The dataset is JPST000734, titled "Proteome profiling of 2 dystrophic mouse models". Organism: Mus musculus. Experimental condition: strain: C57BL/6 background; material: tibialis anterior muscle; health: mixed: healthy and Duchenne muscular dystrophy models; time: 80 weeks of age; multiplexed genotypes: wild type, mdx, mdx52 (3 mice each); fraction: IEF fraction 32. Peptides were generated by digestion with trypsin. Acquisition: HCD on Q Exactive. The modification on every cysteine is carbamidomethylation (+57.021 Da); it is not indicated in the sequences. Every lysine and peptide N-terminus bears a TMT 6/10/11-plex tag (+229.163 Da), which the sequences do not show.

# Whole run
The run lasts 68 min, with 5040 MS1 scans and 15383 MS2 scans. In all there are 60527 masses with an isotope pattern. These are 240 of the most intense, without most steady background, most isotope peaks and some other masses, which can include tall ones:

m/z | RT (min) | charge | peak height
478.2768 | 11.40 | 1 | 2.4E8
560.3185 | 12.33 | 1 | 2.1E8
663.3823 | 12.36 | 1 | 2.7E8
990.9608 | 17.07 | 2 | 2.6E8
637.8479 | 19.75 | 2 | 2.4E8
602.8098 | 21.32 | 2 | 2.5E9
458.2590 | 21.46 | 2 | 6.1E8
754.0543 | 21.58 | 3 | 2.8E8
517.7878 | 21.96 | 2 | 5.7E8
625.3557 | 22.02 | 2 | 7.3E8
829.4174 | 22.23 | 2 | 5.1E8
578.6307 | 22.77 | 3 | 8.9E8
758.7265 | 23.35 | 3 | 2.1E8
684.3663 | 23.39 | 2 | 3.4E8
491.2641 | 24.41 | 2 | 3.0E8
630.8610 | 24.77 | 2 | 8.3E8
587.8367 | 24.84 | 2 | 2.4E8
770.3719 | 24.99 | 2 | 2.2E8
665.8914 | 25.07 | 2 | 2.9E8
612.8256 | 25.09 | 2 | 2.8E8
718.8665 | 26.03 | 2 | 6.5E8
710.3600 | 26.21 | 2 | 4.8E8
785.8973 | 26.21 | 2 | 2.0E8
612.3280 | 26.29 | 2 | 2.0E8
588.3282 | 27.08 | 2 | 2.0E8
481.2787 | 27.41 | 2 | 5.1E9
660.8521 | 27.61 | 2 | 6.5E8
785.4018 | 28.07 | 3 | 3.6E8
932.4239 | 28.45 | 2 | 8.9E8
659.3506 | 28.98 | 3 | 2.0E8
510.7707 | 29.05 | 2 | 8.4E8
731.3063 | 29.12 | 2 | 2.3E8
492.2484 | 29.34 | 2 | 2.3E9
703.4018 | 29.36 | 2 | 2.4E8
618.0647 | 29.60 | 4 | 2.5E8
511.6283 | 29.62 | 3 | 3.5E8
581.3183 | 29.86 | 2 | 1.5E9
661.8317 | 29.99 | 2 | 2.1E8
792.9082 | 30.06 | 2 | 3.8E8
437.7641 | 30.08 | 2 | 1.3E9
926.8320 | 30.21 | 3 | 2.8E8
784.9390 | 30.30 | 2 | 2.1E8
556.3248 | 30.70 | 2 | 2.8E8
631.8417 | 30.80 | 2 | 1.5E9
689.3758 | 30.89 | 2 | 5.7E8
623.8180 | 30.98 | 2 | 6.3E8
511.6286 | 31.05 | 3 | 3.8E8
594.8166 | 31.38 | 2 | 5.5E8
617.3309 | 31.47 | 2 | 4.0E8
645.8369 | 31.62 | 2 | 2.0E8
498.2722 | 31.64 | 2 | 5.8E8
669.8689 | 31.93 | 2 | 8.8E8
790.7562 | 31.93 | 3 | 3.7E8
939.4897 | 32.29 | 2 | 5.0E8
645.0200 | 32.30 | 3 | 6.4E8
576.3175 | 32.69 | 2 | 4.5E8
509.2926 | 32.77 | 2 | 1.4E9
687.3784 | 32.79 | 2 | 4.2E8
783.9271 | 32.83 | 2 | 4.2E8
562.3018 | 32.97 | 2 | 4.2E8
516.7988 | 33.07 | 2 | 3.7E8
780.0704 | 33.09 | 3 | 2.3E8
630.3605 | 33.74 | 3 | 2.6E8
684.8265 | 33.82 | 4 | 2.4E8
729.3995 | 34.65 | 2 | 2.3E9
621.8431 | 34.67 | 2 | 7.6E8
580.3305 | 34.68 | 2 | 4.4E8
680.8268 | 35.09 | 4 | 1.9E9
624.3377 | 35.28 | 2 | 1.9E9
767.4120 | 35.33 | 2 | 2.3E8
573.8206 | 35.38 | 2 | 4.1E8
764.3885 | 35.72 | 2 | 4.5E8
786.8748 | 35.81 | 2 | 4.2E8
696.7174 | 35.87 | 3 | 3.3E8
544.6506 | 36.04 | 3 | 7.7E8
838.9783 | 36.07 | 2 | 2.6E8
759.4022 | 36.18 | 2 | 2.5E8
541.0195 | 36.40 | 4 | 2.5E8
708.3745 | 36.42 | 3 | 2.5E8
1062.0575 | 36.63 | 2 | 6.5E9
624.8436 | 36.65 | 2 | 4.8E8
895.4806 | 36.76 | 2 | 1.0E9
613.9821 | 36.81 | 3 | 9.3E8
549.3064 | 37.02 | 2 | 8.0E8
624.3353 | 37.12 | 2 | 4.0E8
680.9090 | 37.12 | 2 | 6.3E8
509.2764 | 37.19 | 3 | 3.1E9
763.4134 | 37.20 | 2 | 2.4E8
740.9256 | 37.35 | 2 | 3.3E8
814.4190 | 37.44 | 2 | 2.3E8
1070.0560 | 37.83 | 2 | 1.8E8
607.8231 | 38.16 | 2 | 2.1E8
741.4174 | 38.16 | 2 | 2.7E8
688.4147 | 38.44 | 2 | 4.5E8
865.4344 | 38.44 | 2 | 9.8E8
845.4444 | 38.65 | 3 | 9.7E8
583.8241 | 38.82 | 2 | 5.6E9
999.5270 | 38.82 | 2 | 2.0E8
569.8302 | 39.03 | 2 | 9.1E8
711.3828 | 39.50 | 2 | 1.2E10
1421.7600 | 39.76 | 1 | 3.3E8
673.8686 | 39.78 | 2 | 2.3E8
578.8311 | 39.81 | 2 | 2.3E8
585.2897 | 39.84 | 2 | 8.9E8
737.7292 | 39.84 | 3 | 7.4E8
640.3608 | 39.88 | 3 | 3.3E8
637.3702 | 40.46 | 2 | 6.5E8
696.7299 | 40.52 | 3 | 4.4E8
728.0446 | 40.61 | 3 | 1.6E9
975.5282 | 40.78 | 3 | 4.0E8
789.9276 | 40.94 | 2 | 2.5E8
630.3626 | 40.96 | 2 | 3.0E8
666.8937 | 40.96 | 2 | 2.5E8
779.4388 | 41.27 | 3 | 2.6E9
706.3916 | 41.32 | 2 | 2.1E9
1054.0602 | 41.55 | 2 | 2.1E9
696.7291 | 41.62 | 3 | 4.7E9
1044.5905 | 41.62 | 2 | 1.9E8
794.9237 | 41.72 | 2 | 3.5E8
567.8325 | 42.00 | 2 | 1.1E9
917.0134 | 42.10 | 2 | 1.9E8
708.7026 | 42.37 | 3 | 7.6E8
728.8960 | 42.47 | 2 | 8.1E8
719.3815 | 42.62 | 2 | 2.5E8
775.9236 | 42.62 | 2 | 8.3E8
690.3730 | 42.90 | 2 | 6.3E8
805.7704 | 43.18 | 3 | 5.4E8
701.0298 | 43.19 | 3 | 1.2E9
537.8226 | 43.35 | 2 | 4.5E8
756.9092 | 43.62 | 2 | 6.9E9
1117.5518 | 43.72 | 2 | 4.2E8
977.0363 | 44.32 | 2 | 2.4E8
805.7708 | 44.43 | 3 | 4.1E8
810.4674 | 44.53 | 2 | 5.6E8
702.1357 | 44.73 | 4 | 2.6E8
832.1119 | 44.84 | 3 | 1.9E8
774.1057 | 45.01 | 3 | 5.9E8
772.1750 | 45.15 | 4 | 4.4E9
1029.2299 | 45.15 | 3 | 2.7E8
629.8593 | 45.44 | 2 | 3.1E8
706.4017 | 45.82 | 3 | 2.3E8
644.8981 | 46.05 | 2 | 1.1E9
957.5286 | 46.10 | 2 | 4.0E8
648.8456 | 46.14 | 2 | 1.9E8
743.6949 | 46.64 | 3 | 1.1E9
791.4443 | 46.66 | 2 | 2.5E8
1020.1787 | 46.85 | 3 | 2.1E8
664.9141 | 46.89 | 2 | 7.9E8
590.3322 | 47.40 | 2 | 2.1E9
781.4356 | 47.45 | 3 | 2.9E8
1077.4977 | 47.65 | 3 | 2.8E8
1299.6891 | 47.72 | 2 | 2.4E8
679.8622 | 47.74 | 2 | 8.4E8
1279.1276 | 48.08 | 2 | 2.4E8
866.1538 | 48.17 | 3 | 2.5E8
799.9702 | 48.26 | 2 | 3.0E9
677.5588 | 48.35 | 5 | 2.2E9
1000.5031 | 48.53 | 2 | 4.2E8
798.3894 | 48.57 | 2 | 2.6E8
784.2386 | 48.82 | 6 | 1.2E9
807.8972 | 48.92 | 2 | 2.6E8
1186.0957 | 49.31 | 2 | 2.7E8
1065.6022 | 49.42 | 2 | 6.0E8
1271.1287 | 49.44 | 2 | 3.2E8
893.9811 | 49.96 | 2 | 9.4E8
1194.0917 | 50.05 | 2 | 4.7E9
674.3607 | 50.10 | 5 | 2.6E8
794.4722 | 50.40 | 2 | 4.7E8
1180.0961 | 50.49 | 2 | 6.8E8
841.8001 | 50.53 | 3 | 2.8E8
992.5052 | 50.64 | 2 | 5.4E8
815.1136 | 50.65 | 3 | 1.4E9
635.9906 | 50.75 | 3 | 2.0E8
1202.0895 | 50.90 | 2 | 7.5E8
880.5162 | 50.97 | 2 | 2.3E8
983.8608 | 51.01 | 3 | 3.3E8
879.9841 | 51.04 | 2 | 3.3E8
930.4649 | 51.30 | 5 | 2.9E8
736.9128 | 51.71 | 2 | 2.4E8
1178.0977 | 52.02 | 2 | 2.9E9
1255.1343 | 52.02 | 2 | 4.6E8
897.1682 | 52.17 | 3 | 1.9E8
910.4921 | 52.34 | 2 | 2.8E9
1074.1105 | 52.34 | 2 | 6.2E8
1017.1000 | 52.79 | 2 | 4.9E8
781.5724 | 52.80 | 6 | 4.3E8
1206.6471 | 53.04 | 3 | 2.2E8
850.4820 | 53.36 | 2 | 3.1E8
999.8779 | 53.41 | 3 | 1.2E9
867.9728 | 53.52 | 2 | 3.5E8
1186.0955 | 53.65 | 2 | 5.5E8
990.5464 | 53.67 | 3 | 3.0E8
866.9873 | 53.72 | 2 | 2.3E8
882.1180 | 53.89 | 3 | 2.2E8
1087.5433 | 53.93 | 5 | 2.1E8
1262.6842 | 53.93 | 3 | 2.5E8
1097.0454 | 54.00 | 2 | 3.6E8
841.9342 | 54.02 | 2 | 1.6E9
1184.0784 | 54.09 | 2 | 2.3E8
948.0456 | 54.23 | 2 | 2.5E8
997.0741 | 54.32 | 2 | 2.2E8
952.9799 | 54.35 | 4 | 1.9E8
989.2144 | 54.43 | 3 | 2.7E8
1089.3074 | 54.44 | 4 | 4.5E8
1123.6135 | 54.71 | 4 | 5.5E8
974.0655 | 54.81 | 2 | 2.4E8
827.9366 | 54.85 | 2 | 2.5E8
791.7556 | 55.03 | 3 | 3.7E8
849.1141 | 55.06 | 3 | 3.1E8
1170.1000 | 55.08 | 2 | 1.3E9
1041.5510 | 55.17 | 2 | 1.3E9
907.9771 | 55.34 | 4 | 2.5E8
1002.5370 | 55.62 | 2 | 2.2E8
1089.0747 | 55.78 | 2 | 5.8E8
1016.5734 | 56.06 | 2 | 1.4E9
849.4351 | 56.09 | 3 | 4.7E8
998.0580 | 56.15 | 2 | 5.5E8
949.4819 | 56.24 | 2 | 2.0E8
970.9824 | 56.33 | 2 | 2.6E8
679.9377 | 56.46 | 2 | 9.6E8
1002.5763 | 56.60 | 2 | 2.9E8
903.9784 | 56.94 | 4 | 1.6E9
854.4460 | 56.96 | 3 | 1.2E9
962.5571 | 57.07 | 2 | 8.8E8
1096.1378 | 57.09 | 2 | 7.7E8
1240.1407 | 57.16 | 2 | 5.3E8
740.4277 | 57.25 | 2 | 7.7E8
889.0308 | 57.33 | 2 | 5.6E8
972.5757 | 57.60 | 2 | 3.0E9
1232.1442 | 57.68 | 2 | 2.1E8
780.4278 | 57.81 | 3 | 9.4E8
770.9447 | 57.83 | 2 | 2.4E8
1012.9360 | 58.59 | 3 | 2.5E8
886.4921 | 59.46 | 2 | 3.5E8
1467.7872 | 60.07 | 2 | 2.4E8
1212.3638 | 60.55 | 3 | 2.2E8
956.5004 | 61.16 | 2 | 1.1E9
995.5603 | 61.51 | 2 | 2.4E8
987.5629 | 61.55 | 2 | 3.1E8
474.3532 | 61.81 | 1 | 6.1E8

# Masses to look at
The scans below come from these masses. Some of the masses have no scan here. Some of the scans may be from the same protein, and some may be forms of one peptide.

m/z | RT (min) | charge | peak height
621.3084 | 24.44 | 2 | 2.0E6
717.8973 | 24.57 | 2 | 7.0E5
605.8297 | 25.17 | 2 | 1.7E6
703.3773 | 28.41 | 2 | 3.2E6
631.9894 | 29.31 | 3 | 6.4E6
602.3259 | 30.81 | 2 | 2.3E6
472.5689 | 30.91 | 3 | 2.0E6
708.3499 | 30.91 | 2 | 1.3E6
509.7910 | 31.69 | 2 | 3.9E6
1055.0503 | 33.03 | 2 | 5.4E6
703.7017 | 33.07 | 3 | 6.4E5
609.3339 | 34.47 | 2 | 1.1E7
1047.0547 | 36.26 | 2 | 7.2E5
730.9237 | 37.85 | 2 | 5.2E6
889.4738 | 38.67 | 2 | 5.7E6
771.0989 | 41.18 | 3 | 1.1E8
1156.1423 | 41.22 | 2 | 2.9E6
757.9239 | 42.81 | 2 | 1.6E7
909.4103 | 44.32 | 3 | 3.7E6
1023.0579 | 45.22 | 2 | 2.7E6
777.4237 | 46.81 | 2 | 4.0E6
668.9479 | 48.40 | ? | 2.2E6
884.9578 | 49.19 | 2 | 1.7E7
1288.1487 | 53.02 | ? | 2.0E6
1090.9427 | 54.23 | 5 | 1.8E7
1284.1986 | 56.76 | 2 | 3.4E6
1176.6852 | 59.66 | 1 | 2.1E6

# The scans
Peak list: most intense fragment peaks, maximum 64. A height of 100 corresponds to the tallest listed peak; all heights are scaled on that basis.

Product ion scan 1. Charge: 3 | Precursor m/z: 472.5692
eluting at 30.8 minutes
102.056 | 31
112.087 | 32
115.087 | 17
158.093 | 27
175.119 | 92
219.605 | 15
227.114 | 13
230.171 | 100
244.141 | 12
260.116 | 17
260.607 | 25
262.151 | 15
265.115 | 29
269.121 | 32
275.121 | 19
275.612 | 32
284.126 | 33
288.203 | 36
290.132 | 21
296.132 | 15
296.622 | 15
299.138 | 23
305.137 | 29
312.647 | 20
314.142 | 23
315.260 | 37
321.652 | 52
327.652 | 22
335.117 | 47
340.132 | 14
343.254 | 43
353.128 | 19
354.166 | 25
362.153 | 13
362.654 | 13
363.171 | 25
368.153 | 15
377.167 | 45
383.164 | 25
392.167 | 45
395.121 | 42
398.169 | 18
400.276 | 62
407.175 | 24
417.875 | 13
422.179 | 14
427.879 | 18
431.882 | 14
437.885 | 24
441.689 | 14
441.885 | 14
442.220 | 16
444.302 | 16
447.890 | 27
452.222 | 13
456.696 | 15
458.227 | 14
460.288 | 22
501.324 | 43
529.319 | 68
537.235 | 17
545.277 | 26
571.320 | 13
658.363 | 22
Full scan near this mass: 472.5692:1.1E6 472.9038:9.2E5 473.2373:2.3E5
Peptide call: ITESEEVVSR plus a calcium ion in place of two protons (+37.947 Da), site not determined, 90%
From: Prelamin-A/C (Lmna, P48678)
Ion assignments:
- y1+ +R, 175.119
- y2+ +S, 262.151
- y4+ +VV, 460.288
- y5++ +E[Cation:Ca], 314.142
- y7++ +SE, 422.179
- b1+ +I, 343.254
- b2+ +T, 444.302
- y1-NH3+, 158.093
- y2-H2O+, 244.141
- y5-H2O++, 305.137
- a1+, 315.260
- Imm-E, 102.056
- Imm-R-NH3, 112.087
- cleaved tag, 230.171

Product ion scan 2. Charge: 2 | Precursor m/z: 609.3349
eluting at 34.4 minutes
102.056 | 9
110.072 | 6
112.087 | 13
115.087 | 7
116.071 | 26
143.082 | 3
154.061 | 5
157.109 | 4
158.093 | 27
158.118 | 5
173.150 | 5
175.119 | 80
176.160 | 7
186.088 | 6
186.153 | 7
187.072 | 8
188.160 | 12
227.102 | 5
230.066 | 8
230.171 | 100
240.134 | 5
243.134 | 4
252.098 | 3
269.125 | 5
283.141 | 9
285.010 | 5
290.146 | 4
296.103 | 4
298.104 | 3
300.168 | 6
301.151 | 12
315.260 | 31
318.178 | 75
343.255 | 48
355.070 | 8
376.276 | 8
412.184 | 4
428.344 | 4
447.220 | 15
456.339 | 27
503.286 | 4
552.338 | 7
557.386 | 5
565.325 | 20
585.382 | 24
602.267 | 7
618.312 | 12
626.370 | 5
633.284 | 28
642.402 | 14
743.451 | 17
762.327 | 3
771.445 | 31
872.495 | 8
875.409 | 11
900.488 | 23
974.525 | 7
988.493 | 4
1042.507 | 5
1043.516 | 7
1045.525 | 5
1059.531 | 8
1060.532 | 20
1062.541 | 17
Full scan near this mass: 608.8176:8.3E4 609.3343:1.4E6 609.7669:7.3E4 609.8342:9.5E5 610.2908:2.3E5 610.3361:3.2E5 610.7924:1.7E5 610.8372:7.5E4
Peptide call: LLEGEEE[Methyl]R, 90%
From: Prelamin-A/C (Lmna, P48678) (or a close relative)
Ion assignments:
- y1+ +R, 175.119
- y2+ +E[Methyl], 318.178
- y3+ +E, 447.220
- y5+ +GE, 633.284
- y6+ +E, 762.327
- y7+ +L, 875.409
- b1+ +L, 343.255
- b2+ +L, 456.339
- b3+ +E, 585.382
- b4+ +G, 642.402
- b5+ +E, 771.445
- b6+ +E, 900.488
- y1-H2O+, 157.109
- y1-NH3+, 158.093
- y2-H2O+, 300.168
- y2-NH3+, 301.151
- a1+, 315.260
- a2+, 428.344
- a3+, 557.386
- a5+, 743.451
- a6+, 872.495
- int(EG), 187.072
- int(LE), 243.134
- Imm-E, 102.056
- Imm-R-NH3, 112.087
- cleaved tag, 230.171

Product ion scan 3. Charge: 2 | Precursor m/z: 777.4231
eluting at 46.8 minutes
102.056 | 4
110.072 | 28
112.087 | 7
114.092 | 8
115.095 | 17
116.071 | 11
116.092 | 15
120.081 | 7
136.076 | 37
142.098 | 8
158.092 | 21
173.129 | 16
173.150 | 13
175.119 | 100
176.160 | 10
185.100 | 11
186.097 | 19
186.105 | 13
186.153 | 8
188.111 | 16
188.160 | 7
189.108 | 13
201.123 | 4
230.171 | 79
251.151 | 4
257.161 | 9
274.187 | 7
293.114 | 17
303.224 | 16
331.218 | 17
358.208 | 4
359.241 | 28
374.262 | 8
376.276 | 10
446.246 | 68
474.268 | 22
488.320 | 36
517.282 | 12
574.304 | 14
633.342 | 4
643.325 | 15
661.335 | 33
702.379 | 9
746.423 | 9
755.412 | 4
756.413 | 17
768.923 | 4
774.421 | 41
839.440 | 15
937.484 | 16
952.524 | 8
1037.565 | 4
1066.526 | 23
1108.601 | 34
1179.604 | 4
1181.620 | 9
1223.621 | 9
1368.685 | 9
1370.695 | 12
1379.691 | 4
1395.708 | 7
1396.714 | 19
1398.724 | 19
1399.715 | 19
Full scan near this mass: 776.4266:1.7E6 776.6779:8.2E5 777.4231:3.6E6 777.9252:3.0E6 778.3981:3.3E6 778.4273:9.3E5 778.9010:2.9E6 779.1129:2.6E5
Peptide call: TDAGSLYELTVR, 99%
From: F-box only protein 2 (Fbxo2, Q80UW2)
Ion assignments:
- y1+ +R, 175.119
- y2+ +V, 274.187
- y4+ +LT, 488.320
- y9+, 1037.565
- y10+ +A, 1108.601
- y11+ +D, 1223.621
- b1+ +T, 331.218
- b2+ +D, 446.246
- b3+ +A, 517.282
- b4+ +G, 574.304
- b5+ +S, 661.335
- b6+ +L, 774.421
- b7+ +Y, 937.484
- b8+ +E, 1066.526
- b9+ +L, 1179.604
- y1-NH3+, 158.092
- y2-NH3+, 257.161
- y3-NH3+, 358.208
- b5-H2O+, 643.325
- b6-H2O+, 756.413
- a1+, 303.224
- a5+, 633.342
- a6+, 746.423
- int(SL-CO), 173.129
- int(SL), 201.123
- int(YE), 293.114
- Imm-E, 102.056
- Imm-R-NH3, 112.087
- Imm-Y, 136.076
- cleaved tag, 230.171

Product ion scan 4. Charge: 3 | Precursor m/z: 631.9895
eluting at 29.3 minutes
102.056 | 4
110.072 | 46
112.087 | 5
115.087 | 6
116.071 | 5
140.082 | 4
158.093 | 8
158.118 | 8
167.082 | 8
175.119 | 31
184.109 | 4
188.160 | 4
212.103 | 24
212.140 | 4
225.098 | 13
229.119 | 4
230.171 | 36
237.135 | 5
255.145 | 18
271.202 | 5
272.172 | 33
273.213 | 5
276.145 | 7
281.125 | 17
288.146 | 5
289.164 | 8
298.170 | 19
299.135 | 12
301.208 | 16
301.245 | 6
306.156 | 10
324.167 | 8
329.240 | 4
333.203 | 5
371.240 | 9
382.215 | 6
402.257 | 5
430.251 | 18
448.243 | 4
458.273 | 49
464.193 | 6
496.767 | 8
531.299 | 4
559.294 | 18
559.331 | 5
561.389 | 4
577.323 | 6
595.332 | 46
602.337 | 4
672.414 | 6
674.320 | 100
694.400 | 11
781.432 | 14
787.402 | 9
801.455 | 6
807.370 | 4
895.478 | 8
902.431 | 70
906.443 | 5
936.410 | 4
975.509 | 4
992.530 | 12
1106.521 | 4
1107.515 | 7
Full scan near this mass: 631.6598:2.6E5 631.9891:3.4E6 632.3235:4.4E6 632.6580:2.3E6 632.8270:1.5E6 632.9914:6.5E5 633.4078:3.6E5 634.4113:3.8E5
Peptide call: AEEDIDPNSVHSVPR, 99%
From: Fibulin-2 (Fbln2, P37889)
Ion assignments:
- y1+ +R, 175.119
- y2+ +P, 272.172
- y3+ +V, 371.240
- y4+ +S, 458.273
- y5+ +H, 595.332
- y5++, 298.170
- y6+ +V, 694.400
- y7+ +S, 781.432
- y8+ +N, 895.478
- y8++, 448.243
- y9+ +P, 992.530
- y9++, 496.767
- b1+ +A, 301.208
- b2+ +E, 430.251
- b3+ +E, 559.294
- b4+ +D, 674.320
- b5+ +I, 787.402
- b6+ +D, 902.431
- y1-NH3+, 158.093
- y2-NH3+, 255.145
- y5-H2O+, 577.323
- y5-H2O++, 289.164
- y7-H2O++, 382.215
- y9-NH3+, 975.509
- a1+, 273.213
- a2+, 402.257
- a3+, 531.299
- int(PN-CO), 184.109
- int(PN), 212.103
- int(HS), 225.098
- int(DI), 229.119
- int(VH), 237.135
- int(PNS-H2O), 281.125
- int(PNS), 299.135
- int(SVH-H2O), 306.156
- int(SVH), 324.167
- Imm-E, 102.056
- Imm-H, 110.072
- Imm-R-NH3, 112.087
- cleaved tag, 230.171

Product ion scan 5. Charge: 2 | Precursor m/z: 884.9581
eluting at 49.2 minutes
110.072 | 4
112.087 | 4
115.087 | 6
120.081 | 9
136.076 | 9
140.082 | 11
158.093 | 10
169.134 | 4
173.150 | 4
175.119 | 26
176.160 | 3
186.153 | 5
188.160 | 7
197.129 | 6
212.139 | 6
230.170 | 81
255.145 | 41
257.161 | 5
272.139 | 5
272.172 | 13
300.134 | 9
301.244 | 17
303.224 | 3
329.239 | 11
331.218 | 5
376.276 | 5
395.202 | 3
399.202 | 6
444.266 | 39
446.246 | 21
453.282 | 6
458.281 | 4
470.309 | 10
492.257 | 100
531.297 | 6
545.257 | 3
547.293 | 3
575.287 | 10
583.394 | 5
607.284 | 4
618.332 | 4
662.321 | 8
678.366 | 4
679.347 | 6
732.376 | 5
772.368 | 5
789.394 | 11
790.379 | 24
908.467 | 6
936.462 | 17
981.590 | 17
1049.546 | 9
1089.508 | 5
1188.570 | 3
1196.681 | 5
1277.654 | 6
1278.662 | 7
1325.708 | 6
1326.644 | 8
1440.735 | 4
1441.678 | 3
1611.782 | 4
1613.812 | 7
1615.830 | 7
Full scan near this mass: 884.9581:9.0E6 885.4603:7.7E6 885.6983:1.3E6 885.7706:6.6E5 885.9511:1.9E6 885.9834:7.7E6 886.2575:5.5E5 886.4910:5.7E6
Peptide call: VDSSNGFLIDGYPR, 99%
From: Adenylate kinase isoenzyme 1 (Ak1, Q9R0Y5)
Ion assignments:
- y1+ +R, 175.119
- y2+ +P, 272.172
- y4+ +GY, 492.257
- y5+ +D, 607.284
- b1+ +V, 329.239
- b2+ +D, 444.266
- b3+ +S, 531.297
- b4+ +S, 618.332
- b5+ +N, 732.376
- b6+ +G, 789.394
- b7+ +F, 936.462
- b8+ +L, 1049.546
- b10+ +ID, 1277.654
- y1-NH3+, 158.093
- y2-NH3+, 255.145
- b6-NH3+, 772.368
- a1+, 301.244
- a7+, 908.467
- Imm-R-NH3, 112.087
- Imm-F, 120.081
- Imm-Y, 136.076
- cleaved tag, 230.170
- b10+ M+1, 1278.662

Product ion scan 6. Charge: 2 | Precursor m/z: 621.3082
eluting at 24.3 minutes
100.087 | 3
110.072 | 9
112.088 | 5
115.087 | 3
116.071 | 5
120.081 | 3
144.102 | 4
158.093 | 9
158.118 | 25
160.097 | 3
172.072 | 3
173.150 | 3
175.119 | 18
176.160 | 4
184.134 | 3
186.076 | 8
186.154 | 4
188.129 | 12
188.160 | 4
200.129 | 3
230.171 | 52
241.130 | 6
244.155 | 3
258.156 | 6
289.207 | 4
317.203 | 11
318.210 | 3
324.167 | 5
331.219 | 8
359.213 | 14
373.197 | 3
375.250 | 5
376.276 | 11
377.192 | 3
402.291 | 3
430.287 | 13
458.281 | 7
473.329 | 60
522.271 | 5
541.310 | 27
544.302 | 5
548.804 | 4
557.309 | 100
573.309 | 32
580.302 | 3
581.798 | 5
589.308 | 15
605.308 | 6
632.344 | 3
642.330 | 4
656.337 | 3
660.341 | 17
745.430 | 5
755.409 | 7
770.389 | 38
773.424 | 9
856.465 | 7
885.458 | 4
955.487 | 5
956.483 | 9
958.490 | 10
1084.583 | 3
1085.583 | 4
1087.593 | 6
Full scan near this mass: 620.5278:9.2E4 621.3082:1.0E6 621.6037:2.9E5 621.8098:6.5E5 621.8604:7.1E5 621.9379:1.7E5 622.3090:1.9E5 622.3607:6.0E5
Peptide call: EVDSLM[Oxidation]M[Oxidation]R, 99%
From: Unconventional myosin-XVIIIa (Myo18a, A0A4Y5WWJ7)
Ion assignments:
- y1+ +R, 175.119
- b1+ +E, 359.213
- b2+ +V, 458.281
- b3+ +D, 573.309
- b4+ +S, 660.341
- b5+ +L, 773.424
- y1-NH3+, 158.093
- y2-CH4SO+, 258.156
- y5-CH4SO+, 605.308
- b4-H2O+, 642.330
- b5-H2O+, 755.409
- b6-CH4SO+, 856.465
- a1+, 331.219
- a2+, 430.287
- a4+, 632.344
- a5+, 745.430
- precursor-CH4SO++, 589.308
- Imm-R-NH3, 112.088
- cleaved tag, 230.171

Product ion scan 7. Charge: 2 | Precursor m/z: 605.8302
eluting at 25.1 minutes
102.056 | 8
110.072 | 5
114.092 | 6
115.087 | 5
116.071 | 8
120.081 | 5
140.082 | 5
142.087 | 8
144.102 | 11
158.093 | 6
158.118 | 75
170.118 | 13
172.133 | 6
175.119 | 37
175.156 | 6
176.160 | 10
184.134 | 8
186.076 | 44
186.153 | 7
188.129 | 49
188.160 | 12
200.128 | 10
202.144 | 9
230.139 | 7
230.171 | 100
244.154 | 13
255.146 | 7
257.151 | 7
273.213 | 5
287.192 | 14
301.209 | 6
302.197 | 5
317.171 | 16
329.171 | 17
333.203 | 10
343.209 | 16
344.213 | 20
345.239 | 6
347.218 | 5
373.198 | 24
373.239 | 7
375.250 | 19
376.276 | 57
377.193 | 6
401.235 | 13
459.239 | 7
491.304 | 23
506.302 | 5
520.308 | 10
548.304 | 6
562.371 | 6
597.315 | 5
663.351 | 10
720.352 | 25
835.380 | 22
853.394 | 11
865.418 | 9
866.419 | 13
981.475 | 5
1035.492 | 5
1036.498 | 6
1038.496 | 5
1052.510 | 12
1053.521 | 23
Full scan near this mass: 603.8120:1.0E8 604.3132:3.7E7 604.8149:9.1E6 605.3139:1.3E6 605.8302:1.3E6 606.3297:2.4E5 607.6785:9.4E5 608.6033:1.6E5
Peptide call: GNFGDDK, 95%
From: WD repeat domain 36 (Wdr36, Q3TAQ9)
Ion assignments:
- y1+ +K, 376.276
- y2+ +D, 491.304
- y4+ +GD, 663.351
- b1+ +G, 287.192
- b2+ +N, 401.235
- b3+ +F, 548.304
- b5+ +GD, 720.352
- b6+ +D, 835.380
- a2+, 373.239
- a3+, 520.308
- precursor-NH3++, 597.315
- Imm-F, 120.081
- cleaved tag, 230.171

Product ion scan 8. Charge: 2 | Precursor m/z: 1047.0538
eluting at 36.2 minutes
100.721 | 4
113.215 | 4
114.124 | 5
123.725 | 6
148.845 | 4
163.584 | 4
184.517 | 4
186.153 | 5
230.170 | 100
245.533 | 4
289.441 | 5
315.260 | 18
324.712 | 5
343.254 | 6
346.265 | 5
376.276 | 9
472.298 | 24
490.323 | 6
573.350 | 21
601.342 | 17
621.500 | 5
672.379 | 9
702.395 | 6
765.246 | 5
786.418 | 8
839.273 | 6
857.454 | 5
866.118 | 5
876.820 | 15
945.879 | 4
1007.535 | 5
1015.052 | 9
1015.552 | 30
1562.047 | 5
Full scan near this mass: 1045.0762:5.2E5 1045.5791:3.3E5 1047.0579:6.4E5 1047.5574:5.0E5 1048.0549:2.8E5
Peptide call: LEEAGGATSAQVEMNK, 99%
From: Myosin-8 (Myh8, P13542)
Ion assignments:
- y1+ +K, 376.276
- y2+ +N, 490.323
- b1+ +L, 343.254
- b2+ +E, 472.298
- b3+ +E, 601.342
- b4+ +A, 672.379
- b6+ +GG, 786.418
- b7+ +A, 857.454
- a1+, 315.260
- a3+, 573.350
- cleaved tag, 230.170

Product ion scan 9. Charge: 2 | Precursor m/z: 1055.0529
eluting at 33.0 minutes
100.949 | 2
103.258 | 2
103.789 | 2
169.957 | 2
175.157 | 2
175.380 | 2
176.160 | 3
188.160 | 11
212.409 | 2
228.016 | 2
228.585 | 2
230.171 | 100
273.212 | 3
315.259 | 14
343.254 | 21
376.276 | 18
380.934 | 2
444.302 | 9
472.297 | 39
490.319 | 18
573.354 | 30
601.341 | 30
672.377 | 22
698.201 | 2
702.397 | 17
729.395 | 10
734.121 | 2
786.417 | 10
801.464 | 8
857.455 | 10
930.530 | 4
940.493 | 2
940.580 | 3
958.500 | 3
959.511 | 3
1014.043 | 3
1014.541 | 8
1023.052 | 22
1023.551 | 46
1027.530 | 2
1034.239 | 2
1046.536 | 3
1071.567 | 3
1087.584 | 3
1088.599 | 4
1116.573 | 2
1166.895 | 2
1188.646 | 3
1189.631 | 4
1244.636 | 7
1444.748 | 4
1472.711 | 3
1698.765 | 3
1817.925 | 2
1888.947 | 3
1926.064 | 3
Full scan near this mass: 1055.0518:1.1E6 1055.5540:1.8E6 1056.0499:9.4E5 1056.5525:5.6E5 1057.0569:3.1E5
Relative to scan 8, this peptide measures about 16.00 Da heavier. The peaks in common include that scan's b1+, b2+, b3+, b4+, b6+, b7+, y1+ and y2+.
Peptide call: LEEAGGATSAQVEM[Oxidation]NK, 99%
From: Myosin-8 (Myh8, P13542)
Ion assignments:
- y1+ +K, 376.276
- y2+ +N, 490.319
- b1+ +L, 343.254
- b2+ +E, 472.297
- b3+ +E, 601.341
- b4+ +A, 672.377
- b5+ +G, 729.395
- b6+ +G, 786.417
- b7+ +A, 857.455
- b8+ +T, 958.500
- b10+ +SA, 1116.573
- b11+ +Q, 1244.636
- y3-CH4SO+, 573.354
- y4-CH4SO+, 702.397
- y5-CH4SO+, 801.464
- y9-CH4SO+, 1188.646
- b8-H2O+, 940.493
- b9-H2O+, 1027.530
- a1+, 315.259
- a2+, 444.302
- precursor-CH4SO++, 1023.052
- precursor-NH3++, 1046.536
- cleaved tag, 230.171
- precursor-CH4SO++ M+1, 1023.551

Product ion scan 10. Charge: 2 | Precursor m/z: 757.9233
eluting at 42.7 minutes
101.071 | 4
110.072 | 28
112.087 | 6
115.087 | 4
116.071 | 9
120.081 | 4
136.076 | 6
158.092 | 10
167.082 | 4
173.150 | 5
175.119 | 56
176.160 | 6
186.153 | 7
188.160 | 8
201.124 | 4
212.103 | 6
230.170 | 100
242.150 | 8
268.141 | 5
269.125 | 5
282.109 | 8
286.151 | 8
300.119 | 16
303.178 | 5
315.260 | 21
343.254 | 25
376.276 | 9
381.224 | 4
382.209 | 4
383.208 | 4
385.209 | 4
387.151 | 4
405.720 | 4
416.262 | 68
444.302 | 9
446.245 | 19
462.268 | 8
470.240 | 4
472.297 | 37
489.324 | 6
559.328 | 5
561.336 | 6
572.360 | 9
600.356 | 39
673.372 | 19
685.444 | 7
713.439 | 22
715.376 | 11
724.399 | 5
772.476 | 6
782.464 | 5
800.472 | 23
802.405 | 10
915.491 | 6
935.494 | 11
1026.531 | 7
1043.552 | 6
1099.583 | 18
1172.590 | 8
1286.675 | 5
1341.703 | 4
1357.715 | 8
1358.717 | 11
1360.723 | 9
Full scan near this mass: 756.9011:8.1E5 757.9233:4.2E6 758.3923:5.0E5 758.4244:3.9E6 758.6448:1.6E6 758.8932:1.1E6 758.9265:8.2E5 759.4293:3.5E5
Peptide call: LEQLSPSDLQR, 99%
From: Protein adenylyltransferase SelO, mitochondrial (Selenoo, Q9DBC0)
Ion assignments:
- y1+ +R, 175.119
- y2+ +Q, 303.178
- y3+ +L, 416.262
- y6+ +PSD, 715.376
- y7+ +S, 802.405
- y8+ +L, 915.491
- y9+ +Q, 1043.552
- y10+ +E, 1172.590
- b1+ +L, 343.254
- b2+ +E, 472.297
- b3+ +Q, 600.356
- b4+ +L, 713.439
- b5+ +S, 800.472
- b8+ +PSD, 1099.583
- y1-NH3+, 158.092
- y2-NH3+, 286.151
- y9-NH3+, 1026.531
- b5-H2O+, 782.464
- a1+, 315.260
- a2+, 444.302
- a3+, 572.360
- a4+, 685.444
- a5+, 772.476
- int(LS), 201.124
- int(QL), 242.150
- int(PSD-H2O), 282.109
- int(PSD), 300.119
- int(LSPS), 385.209
- int(SPSD), 387.151
- Imm-Q, 101.071
- Imm-R-NH3, 112.087
- cleaved tag, 230.170

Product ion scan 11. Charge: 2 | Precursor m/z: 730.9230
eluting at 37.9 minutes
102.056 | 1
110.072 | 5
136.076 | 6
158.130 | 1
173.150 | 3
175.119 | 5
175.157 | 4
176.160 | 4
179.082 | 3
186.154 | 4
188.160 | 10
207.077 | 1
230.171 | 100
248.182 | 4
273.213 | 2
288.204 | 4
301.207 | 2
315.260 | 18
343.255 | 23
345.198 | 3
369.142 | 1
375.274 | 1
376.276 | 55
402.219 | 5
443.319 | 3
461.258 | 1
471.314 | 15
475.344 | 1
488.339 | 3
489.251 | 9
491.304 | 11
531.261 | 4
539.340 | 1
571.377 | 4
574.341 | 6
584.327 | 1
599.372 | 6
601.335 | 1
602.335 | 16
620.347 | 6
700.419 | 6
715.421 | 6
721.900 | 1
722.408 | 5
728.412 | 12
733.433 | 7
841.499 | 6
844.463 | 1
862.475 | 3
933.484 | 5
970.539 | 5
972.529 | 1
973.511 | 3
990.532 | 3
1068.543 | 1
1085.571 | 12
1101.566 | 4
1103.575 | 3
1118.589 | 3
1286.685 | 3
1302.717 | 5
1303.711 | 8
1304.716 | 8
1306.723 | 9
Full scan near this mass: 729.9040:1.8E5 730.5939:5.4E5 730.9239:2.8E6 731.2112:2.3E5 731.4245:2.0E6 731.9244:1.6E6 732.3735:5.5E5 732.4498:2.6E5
Peptide call: LQQELEDK, 99%
From: Unconventional myosin-XVIIIa (Myo18a, A0A4Y5WWJ7)
Ion assignments:
- y1+ +K, 376.276
- y2+ +D, 491.304
- y3+ +E, 620.347
- y4+ +L, 733.433
- y5+ +E, 862.475
- y6+ +Q, 990.532
- y7+ +Q, 1118.589
- b1+ +L, 343.255
- b2+ +Q, 471.314
- b3+ +Q, 599.372
- b4+ +E, 728.412
- b5+ +L, 841.499
- b6+ +E, 970.539
- b7+ +D, 1085.571
- y3-H2O+, 602.335
- y4-H2O+, 715.421
- y5-H2O+, 844.463
- y6-H2O+, 972.529
- y6-NH3+, 973.511
- y7-NH3+, 1101.566
- b7-NH3+, 1068.543
- a1+, 315.260
- a2+, 443.319
- a3+, 571.377
- a4+, 700.419
- precursor-NH3++, 722.408
- Imm-E, 102.056
- cleaved tag, 230.171

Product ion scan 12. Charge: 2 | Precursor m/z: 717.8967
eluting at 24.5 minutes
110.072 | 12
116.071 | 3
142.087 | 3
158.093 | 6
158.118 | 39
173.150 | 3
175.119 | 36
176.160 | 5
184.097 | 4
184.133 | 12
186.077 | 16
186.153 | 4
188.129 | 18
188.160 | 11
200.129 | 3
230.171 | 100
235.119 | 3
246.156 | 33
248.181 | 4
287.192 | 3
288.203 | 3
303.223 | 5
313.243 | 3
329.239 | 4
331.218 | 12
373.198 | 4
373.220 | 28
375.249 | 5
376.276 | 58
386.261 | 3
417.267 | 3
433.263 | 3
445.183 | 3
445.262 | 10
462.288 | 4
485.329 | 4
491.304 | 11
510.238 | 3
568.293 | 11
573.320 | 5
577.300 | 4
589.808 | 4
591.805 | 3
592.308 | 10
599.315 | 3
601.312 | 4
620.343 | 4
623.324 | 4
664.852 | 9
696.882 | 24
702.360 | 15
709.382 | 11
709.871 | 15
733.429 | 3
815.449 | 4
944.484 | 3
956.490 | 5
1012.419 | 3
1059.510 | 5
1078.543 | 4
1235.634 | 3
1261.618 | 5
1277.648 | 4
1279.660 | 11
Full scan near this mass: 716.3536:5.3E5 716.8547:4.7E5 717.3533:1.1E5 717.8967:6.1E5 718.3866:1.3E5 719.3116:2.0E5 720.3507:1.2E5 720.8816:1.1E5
Peptide call: TNQELEDK, 99%
From: Tight junction-associated protein 1 (Tjap1, Q9DCD5)
Ion assignments:
- y1+ +K, 376.276
- y2+ +D, 491.304
- y3+ +E, 620.343
- y4+ +L, 733.429
- b1+ +T, 331.218
- b2+ +N, 445.262
- b3+ +Q, 573.320
- b4+ +E, 702.360
- b5+ +L, 815.449
- b6+ +E, 944.484
- b7+ +D, 1059.510
- a1+, 303.223
- a2+, 417.267
- precursor-NH3++, 709.382
- cleaved tag, 230.171

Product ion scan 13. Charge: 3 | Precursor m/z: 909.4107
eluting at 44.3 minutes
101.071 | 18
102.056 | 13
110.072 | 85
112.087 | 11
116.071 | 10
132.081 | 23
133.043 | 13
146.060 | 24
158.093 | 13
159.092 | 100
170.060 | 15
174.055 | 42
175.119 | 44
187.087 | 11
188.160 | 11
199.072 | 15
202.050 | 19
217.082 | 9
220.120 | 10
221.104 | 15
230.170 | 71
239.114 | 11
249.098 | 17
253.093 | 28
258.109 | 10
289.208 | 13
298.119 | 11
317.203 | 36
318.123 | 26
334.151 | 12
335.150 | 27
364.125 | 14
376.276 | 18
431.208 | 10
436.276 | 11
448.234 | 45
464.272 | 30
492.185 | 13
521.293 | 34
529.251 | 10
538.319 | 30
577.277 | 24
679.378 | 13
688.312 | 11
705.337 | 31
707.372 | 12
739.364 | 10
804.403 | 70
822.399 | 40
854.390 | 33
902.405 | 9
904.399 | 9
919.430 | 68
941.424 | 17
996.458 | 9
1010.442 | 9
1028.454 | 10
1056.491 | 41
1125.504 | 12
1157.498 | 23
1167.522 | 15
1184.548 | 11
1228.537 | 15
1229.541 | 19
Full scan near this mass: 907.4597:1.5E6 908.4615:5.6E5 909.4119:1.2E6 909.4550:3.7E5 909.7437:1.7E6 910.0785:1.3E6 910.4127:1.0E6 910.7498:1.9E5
Peptide call: SFGW[Dioxidation]DSSEAWQQHDVQELCR, 85%; or something else, 15%
From: Ubiquitin carboxyl-terminal hydrolase 47 (Usp47, Q8BY87)
Ion assignments:
- y1+ +R, 175.119
- y2+ +C, 335.150
- y3+ +L, 448.234
- y4+ +E, 577.277
- y5+ +Q, 705.337
- y6+ +V, 804.403
- y7+ +D, 919.430
- y8+ +H, 1056.491
- y9+ +Q, 1184.548
- b1+ +S, 317.203
- b2+ +F, 464.272
- b3+ +G, 521.293
- b4+ +W[Dioxidation], 739.364
- b5+ +D, 854.390
- b6+ +S, 941.424
- b7+ +S, 1028.454
- b8+ +E, 1157.498
- b9+ +A, 1228.537
- b13++, 904.399
- y1-NH3+, 158.093
- y2-NH3+, 318.123
- y3-NH3+, 431.208
- y5-NH3+, 688.312
- y7-NH3+, 902.405
- y9-NH3+, 1167.522
- b7-H2O+, 1010.442
- a1+, 289.208
- a2+, 436.276
- int(SE-H2O), 199.072
- int(SE), 217.082
- int(HD), 253.093
- int(QE), 258.109
- Imm-Q, 101.071
- Imm-E, 102.056
- Imm-H, 110.072
- Imm-R-NH3, 112.087
- Imm-C(cam), 133.043
- Imm-W, 159.092
- cleaved tag, 230.170
- b9+ M+1, 1229.541

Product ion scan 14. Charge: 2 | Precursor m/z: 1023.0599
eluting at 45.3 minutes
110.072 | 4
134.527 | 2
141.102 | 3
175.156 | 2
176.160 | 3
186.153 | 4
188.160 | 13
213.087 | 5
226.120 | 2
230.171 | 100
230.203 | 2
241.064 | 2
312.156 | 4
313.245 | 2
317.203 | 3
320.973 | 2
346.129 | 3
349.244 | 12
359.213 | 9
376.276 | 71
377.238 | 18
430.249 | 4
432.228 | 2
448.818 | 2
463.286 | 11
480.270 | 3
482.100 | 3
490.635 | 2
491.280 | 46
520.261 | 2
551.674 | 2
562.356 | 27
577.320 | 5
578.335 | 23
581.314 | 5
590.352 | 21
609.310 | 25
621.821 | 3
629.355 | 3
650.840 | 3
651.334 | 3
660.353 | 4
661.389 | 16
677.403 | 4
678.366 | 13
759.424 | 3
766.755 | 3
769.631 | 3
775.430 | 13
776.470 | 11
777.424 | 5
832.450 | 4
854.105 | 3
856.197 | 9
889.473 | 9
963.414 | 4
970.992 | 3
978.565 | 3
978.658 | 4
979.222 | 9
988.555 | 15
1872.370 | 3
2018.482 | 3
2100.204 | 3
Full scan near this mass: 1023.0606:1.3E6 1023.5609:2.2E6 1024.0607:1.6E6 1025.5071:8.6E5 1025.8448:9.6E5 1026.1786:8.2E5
Peptide call: FNVANGGPAPDVVSDK, 99%
From: Phosphoglucomutase-like protein 5 (Pgm5, Q8BZF8)
Ion assignments:
- y1+ +K, 376.276
- y3+ +SD, 578.335
- y4+ +V, 677.403
- y5+ +V, 776.470
- y7+ +PD, 988.555
- b1+ +F, 377.238
- b2+ +N, 491.280
- b3+ +V, 590.352
- b4+ +A, 661.389
- b5+ +N, 775.430
- b6+ +G, 832.450
- b7+ +G, 889.473
- a1+, 349.244
- a2+, 463.286
- a3+, 562.356
- int(PD), 213.087
- int(GPA), 226.120
- int(PDV), 312.156
- cleaved tag, 230.171

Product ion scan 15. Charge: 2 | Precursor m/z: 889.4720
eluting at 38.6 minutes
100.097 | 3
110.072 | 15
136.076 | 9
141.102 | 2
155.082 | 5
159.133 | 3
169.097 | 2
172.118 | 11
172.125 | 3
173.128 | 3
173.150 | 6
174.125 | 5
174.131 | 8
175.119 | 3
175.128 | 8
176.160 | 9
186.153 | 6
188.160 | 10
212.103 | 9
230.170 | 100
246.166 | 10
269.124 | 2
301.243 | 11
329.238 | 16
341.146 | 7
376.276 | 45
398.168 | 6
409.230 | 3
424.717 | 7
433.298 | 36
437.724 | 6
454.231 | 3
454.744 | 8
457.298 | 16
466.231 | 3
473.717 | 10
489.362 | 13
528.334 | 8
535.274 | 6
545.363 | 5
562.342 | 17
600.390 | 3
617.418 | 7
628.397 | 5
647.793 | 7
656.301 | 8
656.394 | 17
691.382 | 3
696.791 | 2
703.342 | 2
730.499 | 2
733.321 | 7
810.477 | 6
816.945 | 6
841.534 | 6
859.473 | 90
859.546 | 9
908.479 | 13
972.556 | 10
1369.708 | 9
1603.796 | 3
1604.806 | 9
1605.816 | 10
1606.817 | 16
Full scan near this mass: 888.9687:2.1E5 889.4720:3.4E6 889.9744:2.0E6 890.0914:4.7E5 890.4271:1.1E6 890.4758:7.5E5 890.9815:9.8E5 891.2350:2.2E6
Peptide call: no confident match

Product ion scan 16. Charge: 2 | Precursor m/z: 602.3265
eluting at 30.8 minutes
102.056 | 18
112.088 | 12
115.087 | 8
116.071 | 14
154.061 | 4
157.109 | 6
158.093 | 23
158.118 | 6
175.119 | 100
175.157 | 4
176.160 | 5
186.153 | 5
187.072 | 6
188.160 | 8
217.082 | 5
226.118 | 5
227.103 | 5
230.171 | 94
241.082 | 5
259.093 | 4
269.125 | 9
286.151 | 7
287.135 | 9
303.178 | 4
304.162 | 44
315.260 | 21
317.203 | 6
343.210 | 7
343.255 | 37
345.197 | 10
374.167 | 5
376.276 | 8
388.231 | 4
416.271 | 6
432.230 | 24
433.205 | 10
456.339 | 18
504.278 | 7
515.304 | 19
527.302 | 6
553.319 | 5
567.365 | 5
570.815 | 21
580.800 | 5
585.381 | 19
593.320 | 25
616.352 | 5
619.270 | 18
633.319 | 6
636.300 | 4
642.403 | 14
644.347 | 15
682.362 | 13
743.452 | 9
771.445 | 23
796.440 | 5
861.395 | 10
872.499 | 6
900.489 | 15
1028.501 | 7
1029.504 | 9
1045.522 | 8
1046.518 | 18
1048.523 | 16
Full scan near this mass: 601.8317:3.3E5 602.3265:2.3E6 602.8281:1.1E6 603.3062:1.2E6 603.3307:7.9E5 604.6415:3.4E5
Compared with scan 2, the neutral mass is about 14.02 Da lighter. The peaks in common include that scan's b1+, b2+, b3+, b4+, b5+, b6+ and y1+. Shifted by that mass: that scan's y2+ to 304.162, y3+ to 433.205, y5+ to 619.270, y7+ to 861.395.
Peptide call: LLEGEEER, 99%
From: Prelamin-A/C (Lmna, P48678) (or a close relative)
Ion assignments:
- y1+ +R, 175.119
- y2+ +E, 304.162
- y3+ +E, 433.205
- y5+ +GE, 619.270
- y7+ +LE, 861.395
- b1+ +L, 343.255
- b2+ +L, 456.339
- b3+ +E, 585.381
- b4+ +G, 642.403
- b5+ +E, 771.445
- b6+ +E, 900.489
- y1-H2O+, 157.109
- y1-NH3+, 158.093
- y2-H2O+, 286.151
- y2-NH3+, 287.135
- a1+, 315.260
- a5+, 743.452
- a6+, 872.499
- precursor-H2O++, 593.320
- int(EG), 187.072
- int(EE-H2O), 241.082
- int(EE), 259.093
- Imm-E, 102.056
- Imm-R-NH3, 112.088
- cleaved tag, 230.171

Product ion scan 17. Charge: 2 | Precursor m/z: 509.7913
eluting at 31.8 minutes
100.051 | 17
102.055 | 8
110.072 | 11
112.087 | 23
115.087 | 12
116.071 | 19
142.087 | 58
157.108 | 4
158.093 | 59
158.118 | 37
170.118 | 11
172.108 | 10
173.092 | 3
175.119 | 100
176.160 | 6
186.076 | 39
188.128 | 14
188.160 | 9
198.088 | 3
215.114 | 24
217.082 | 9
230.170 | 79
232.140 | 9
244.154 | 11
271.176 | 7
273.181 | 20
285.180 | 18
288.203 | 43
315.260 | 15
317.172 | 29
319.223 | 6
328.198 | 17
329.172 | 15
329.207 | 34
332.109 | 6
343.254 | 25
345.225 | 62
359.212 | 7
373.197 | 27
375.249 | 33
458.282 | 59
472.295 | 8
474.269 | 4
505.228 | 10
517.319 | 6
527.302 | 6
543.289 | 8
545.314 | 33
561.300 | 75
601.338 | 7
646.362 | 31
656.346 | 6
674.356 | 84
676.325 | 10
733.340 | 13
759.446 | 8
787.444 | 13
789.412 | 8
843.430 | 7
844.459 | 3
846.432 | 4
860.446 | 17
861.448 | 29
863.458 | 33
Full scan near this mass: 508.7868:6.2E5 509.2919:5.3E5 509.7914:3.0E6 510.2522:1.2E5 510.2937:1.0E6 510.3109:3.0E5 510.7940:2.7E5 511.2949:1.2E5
Peptide call: LDSELGR, 99%
From: Gamma-tubulin complex component 2 (Tubgcp2, Q921G8)
Ion assignments:
- y1+ +R, 175.119
- y2+ +G, 232.140
- y3+ +L, 345.225
- y4+ +E, 474.269
- y5+ +S, 561.300
- y6+ +D, 676.325
- b1+ +L, 343.254
- b2+ +D, 458.282
- b3+ +S, 545.314
- b4+ +E, 674.356
- b5+ +L, 787.444
- b6+ +G, 844.459
- y1-H2O+, 157.108
- y1-NH3+, 158.093
- y2-NH3+, 215.114
- y3-NH3+, 328.198
- y5-H2O+, 543.289
- b3-H2O+, 527.302
- b4-H2O+, 656.346
- a1+, 315.260
- a3+, 517.319
- a4+, 646.362
- a5+, 759.446
- int(SE), 217.082
- int(DSE), 332.109
- Imm-E, 102.055
- Imm-R-NH3, 112.087
- cleaved tag, 230.170

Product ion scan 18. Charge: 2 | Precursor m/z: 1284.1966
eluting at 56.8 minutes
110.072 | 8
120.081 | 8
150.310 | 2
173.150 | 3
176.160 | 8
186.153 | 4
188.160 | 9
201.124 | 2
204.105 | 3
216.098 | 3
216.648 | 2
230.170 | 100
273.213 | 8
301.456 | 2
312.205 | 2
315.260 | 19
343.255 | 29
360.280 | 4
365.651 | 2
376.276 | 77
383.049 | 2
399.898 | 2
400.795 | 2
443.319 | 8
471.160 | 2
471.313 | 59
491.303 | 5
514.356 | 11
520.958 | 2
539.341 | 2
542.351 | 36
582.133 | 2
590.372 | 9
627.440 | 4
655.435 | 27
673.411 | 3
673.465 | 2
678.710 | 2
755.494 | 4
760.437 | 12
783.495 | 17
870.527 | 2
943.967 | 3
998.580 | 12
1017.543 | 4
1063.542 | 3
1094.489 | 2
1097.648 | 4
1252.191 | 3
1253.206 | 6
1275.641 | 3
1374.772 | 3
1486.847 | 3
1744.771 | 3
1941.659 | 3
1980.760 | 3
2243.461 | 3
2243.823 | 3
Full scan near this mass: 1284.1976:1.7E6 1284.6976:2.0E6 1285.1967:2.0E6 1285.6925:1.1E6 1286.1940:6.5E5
Peptide call: LQALQSQVEFLEQSM[Oxidation]VDK, 99%
From: Unconventional myosin-XVIIIa (Myo18a, A0A4Y5WWJ7)
Ion assignments:
- y1+ +K, 376.276
- y2+ +D, 491.303
- y3+ +V, 590.372
- b1+ +L, 343.255
- b2+ +Q, 471.313
- b3+ +A, 542.351
- b4+ +L, 655.435
- b5+ +Q, 783.495
- b6+ +S, 870.527
- b7+ +Q, 998.580
- b8+ +V, 1097.648
- b11+ +EFL, 1486.847
- y4-CH4SO+, 673.411
- y5-CH4SO+, 760.437
- y7-CH4SO+, 1017.543
- a1+, 315.260
- a2+, 443.319
- a3+, 514.356
- a4+, 627.440
- a5+, 755.494
- precursor-CH4SO++, 1252.191
- int(QS), 216.098
- Imm-F, 120.081
- cleaved tag, 230.170

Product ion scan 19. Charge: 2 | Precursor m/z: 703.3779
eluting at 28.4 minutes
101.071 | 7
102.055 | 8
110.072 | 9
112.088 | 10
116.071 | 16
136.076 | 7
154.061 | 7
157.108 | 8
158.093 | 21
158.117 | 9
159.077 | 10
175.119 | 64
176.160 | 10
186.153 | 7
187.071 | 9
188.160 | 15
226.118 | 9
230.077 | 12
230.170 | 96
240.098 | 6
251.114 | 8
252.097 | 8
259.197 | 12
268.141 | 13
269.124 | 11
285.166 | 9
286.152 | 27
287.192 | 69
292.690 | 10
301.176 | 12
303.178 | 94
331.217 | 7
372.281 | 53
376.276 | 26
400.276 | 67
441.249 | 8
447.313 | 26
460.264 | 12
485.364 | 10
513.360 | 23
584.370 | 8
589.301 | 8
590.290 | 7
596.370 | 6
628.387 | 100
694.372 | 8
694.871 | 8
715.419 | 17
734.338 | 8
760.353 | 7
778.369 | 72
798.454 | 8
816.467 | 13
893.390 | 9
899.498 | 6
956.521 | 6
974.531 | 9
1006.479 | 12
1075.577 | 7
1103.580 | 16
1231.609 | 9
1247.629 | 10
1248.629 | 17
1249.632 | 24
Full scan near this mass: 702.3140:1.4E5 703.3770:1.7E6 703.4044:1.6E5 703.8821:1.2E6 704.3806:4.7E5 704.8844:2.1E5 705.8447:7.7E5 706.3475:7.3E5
Peptide call: GIIDSTTGEQR, 99%
From: Calcium-transporting ATPase (Atp2b3, Q0VF55)
Ion assignments:
- y1+ +R, 175.119
- y2+ +Q, 303.178
- y5+ +TGE, 590.290
- y7+ +ST, 778.369
- y8+ +D, 893.390
- y9+ +I, 1006.479
- b1+ +G, 287.192
- b2+ +I, 400.276
- b3+ +I, 513.360
- b4+ +D, 628.387
- b5+ +S, 715.419
- b6+ +T, 816.467
- b8+ +TG, 974.531
- b9+ +E, 1103.580
- y1-H2O+, 157.108
- y1-NH3+, 158.093
- y2-H2O+, 285.166
- y2-NH3+, 286.152
- y7-H2O+, 760.353
- b6-H2O+, 798.454
- b7-H2O+, 899.498
- b8-H2O+, 956.521
- a1+, 259.197
- a2+, 372.281
- a3+, 485.364
- a9+, 1075.577
- precursor-H2O++, 694.372
- precursor-NH3++, 694.871
- int(TG), 159.077
- int(GE), 187.071
- Imm-Q, 101.071
- Imm-E, 102.055
- Imm-R-NH3, 112.088
- cleaved tag, 230.170

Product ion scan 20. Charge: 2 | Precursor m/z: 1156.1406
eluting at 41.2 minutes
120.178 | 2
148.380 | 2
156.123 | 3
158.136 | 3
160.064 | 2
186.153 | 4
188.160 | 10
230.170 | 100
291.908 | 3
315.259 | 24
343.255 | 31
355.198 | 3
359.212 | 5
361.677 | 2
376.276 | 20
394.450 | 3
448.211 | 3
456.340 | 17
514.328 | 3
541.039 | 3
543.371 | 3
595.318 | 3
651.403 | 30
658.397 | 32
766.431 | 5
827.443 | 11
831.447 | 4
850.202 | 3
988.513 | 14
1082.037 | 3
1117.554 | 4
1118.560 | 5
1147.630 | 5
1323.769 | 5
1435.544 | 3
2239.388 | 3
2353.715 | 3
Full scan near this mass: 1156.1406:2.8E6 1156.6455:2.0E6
Peptide call: LLSDNTDEAKDFQK, 99%
From: Tetraspanin-8 (Tspan8, Q8R3G9)
Ion assignments:
- y1+ +K, 376.276
- y3+ +FQ, 651.403
- y4+ +D, 766.431
- y7+ +EAK, 1323.769
- y10++ +NTD, 827.443
- b1+ +L, 343.255
- b2+ +L, 456.340
- b3+ +S, 543.371
- b4+ +D, 658.397
- b7+ +NTD, 988.513
- b8+ +E, 1117.554
- a1+, 315.259
- precursor-NH3++, 1147.630
- cleaved tag, 230.170

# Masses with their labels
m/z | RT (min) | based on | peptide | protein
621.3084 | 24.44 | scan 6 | EVDSLM[Oxidation]M[Oxidation]R | Myo18a
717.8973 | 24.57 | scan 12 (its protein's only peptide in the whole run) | TNQELEDK | Tjap1 (rests on one peptide)
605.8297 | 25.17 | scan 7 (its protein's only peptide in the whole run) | GNFGDDK | Wdr36 (rests on one peptide)
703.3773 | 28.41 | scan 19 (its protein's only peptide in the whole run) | GIIDSTTGEQR | Atp2b3 (rests on one peptide)
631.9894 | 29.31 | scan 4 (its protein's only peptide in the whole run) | AEEDIDPNSVHSVPR | Fbln2 (rests on one peptide)
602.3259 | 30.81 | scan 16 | LLEGEEER | Lmna (or a close relative)
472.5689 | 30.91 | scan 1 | ITESEEVVSR + a calcium ion in place of two protons (+37.947 Da) (site open) | Lmna
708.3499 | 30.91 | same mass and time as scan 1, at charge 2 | ITESEEVVSR with a calcium ion in place of two protons (+37.947 Da) (unlocalised) | Lmna
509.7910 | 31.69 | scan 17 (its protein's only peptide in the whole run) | LDSELGR | Tubgcp2 (rests on one peptide)
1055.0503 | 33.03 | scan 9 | LEEAGGATSAQVEM[Oxidation]NK | Myh8
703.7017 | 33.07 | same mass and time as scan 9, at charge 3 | LEEAGGATSAQVEM[Oxidation]NK | Myh8
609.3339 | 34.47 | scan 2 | LLEGEEE[Methyl]R | Lmna (or a close relative)
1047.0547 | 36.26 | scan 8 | LEEAGGATSAQVEMNK | Myh8
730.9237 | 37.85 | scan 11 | LQQELEDK | Myo18a
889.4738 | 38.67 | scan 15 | unknown | -
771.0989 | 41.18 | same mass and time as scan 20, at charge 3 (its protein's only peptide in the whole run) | LLSDNTDEAKDFQK | Tspan8 (rests on one peptide)
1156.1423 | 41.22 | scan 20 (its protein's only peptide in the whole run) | LLSDNTDEAKDFQK | Tspan8 (rests on one peptide)
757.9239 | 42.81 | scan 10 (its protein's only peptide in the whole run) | LEQLSPSDLQR | Selenoo (rests on one peptide)
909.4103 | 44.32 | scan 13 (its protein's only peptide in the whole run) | SFGW[Dioxidation]DSSEAWQQHDVQELCR | Usp47 (rests on one peptide)
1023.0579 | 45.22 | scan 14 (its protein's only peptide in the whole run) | FNVANGGPAPDVVSDK | Pgm5 (rests on one peptide)
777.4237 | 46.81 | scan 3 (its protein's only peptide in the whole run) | TDAGSLYELTVR | Fbxo2 (rests on one peptide)
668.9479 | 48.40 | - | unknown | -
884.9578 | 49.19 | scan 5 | VDSSNGFLIDGYPR | Ak1
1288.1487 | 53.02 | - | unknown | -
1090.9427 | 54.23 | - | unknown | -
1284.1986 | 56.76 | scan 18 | LQALQSQVEFLEQSM[Oxidation]VDK | Myo18a
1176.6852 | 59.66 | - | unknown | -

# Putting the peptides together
- Scans 1, 2 and 16: 2 peptides of Prelamin-A/C (Lmna, P48678). These scans cover residues 63-72 and 379-386 of its 665 residues. 1 of the peptides could also come from a close relative.
- Scans 6, 11 and 18: 3 peptides of Unconventional myosin-XVIIIa (Myo18a, A0A4Y5WWJ7). These scans cover residues 1356-1363, 1764-1781 and 2394-2401 of its 2409 residues.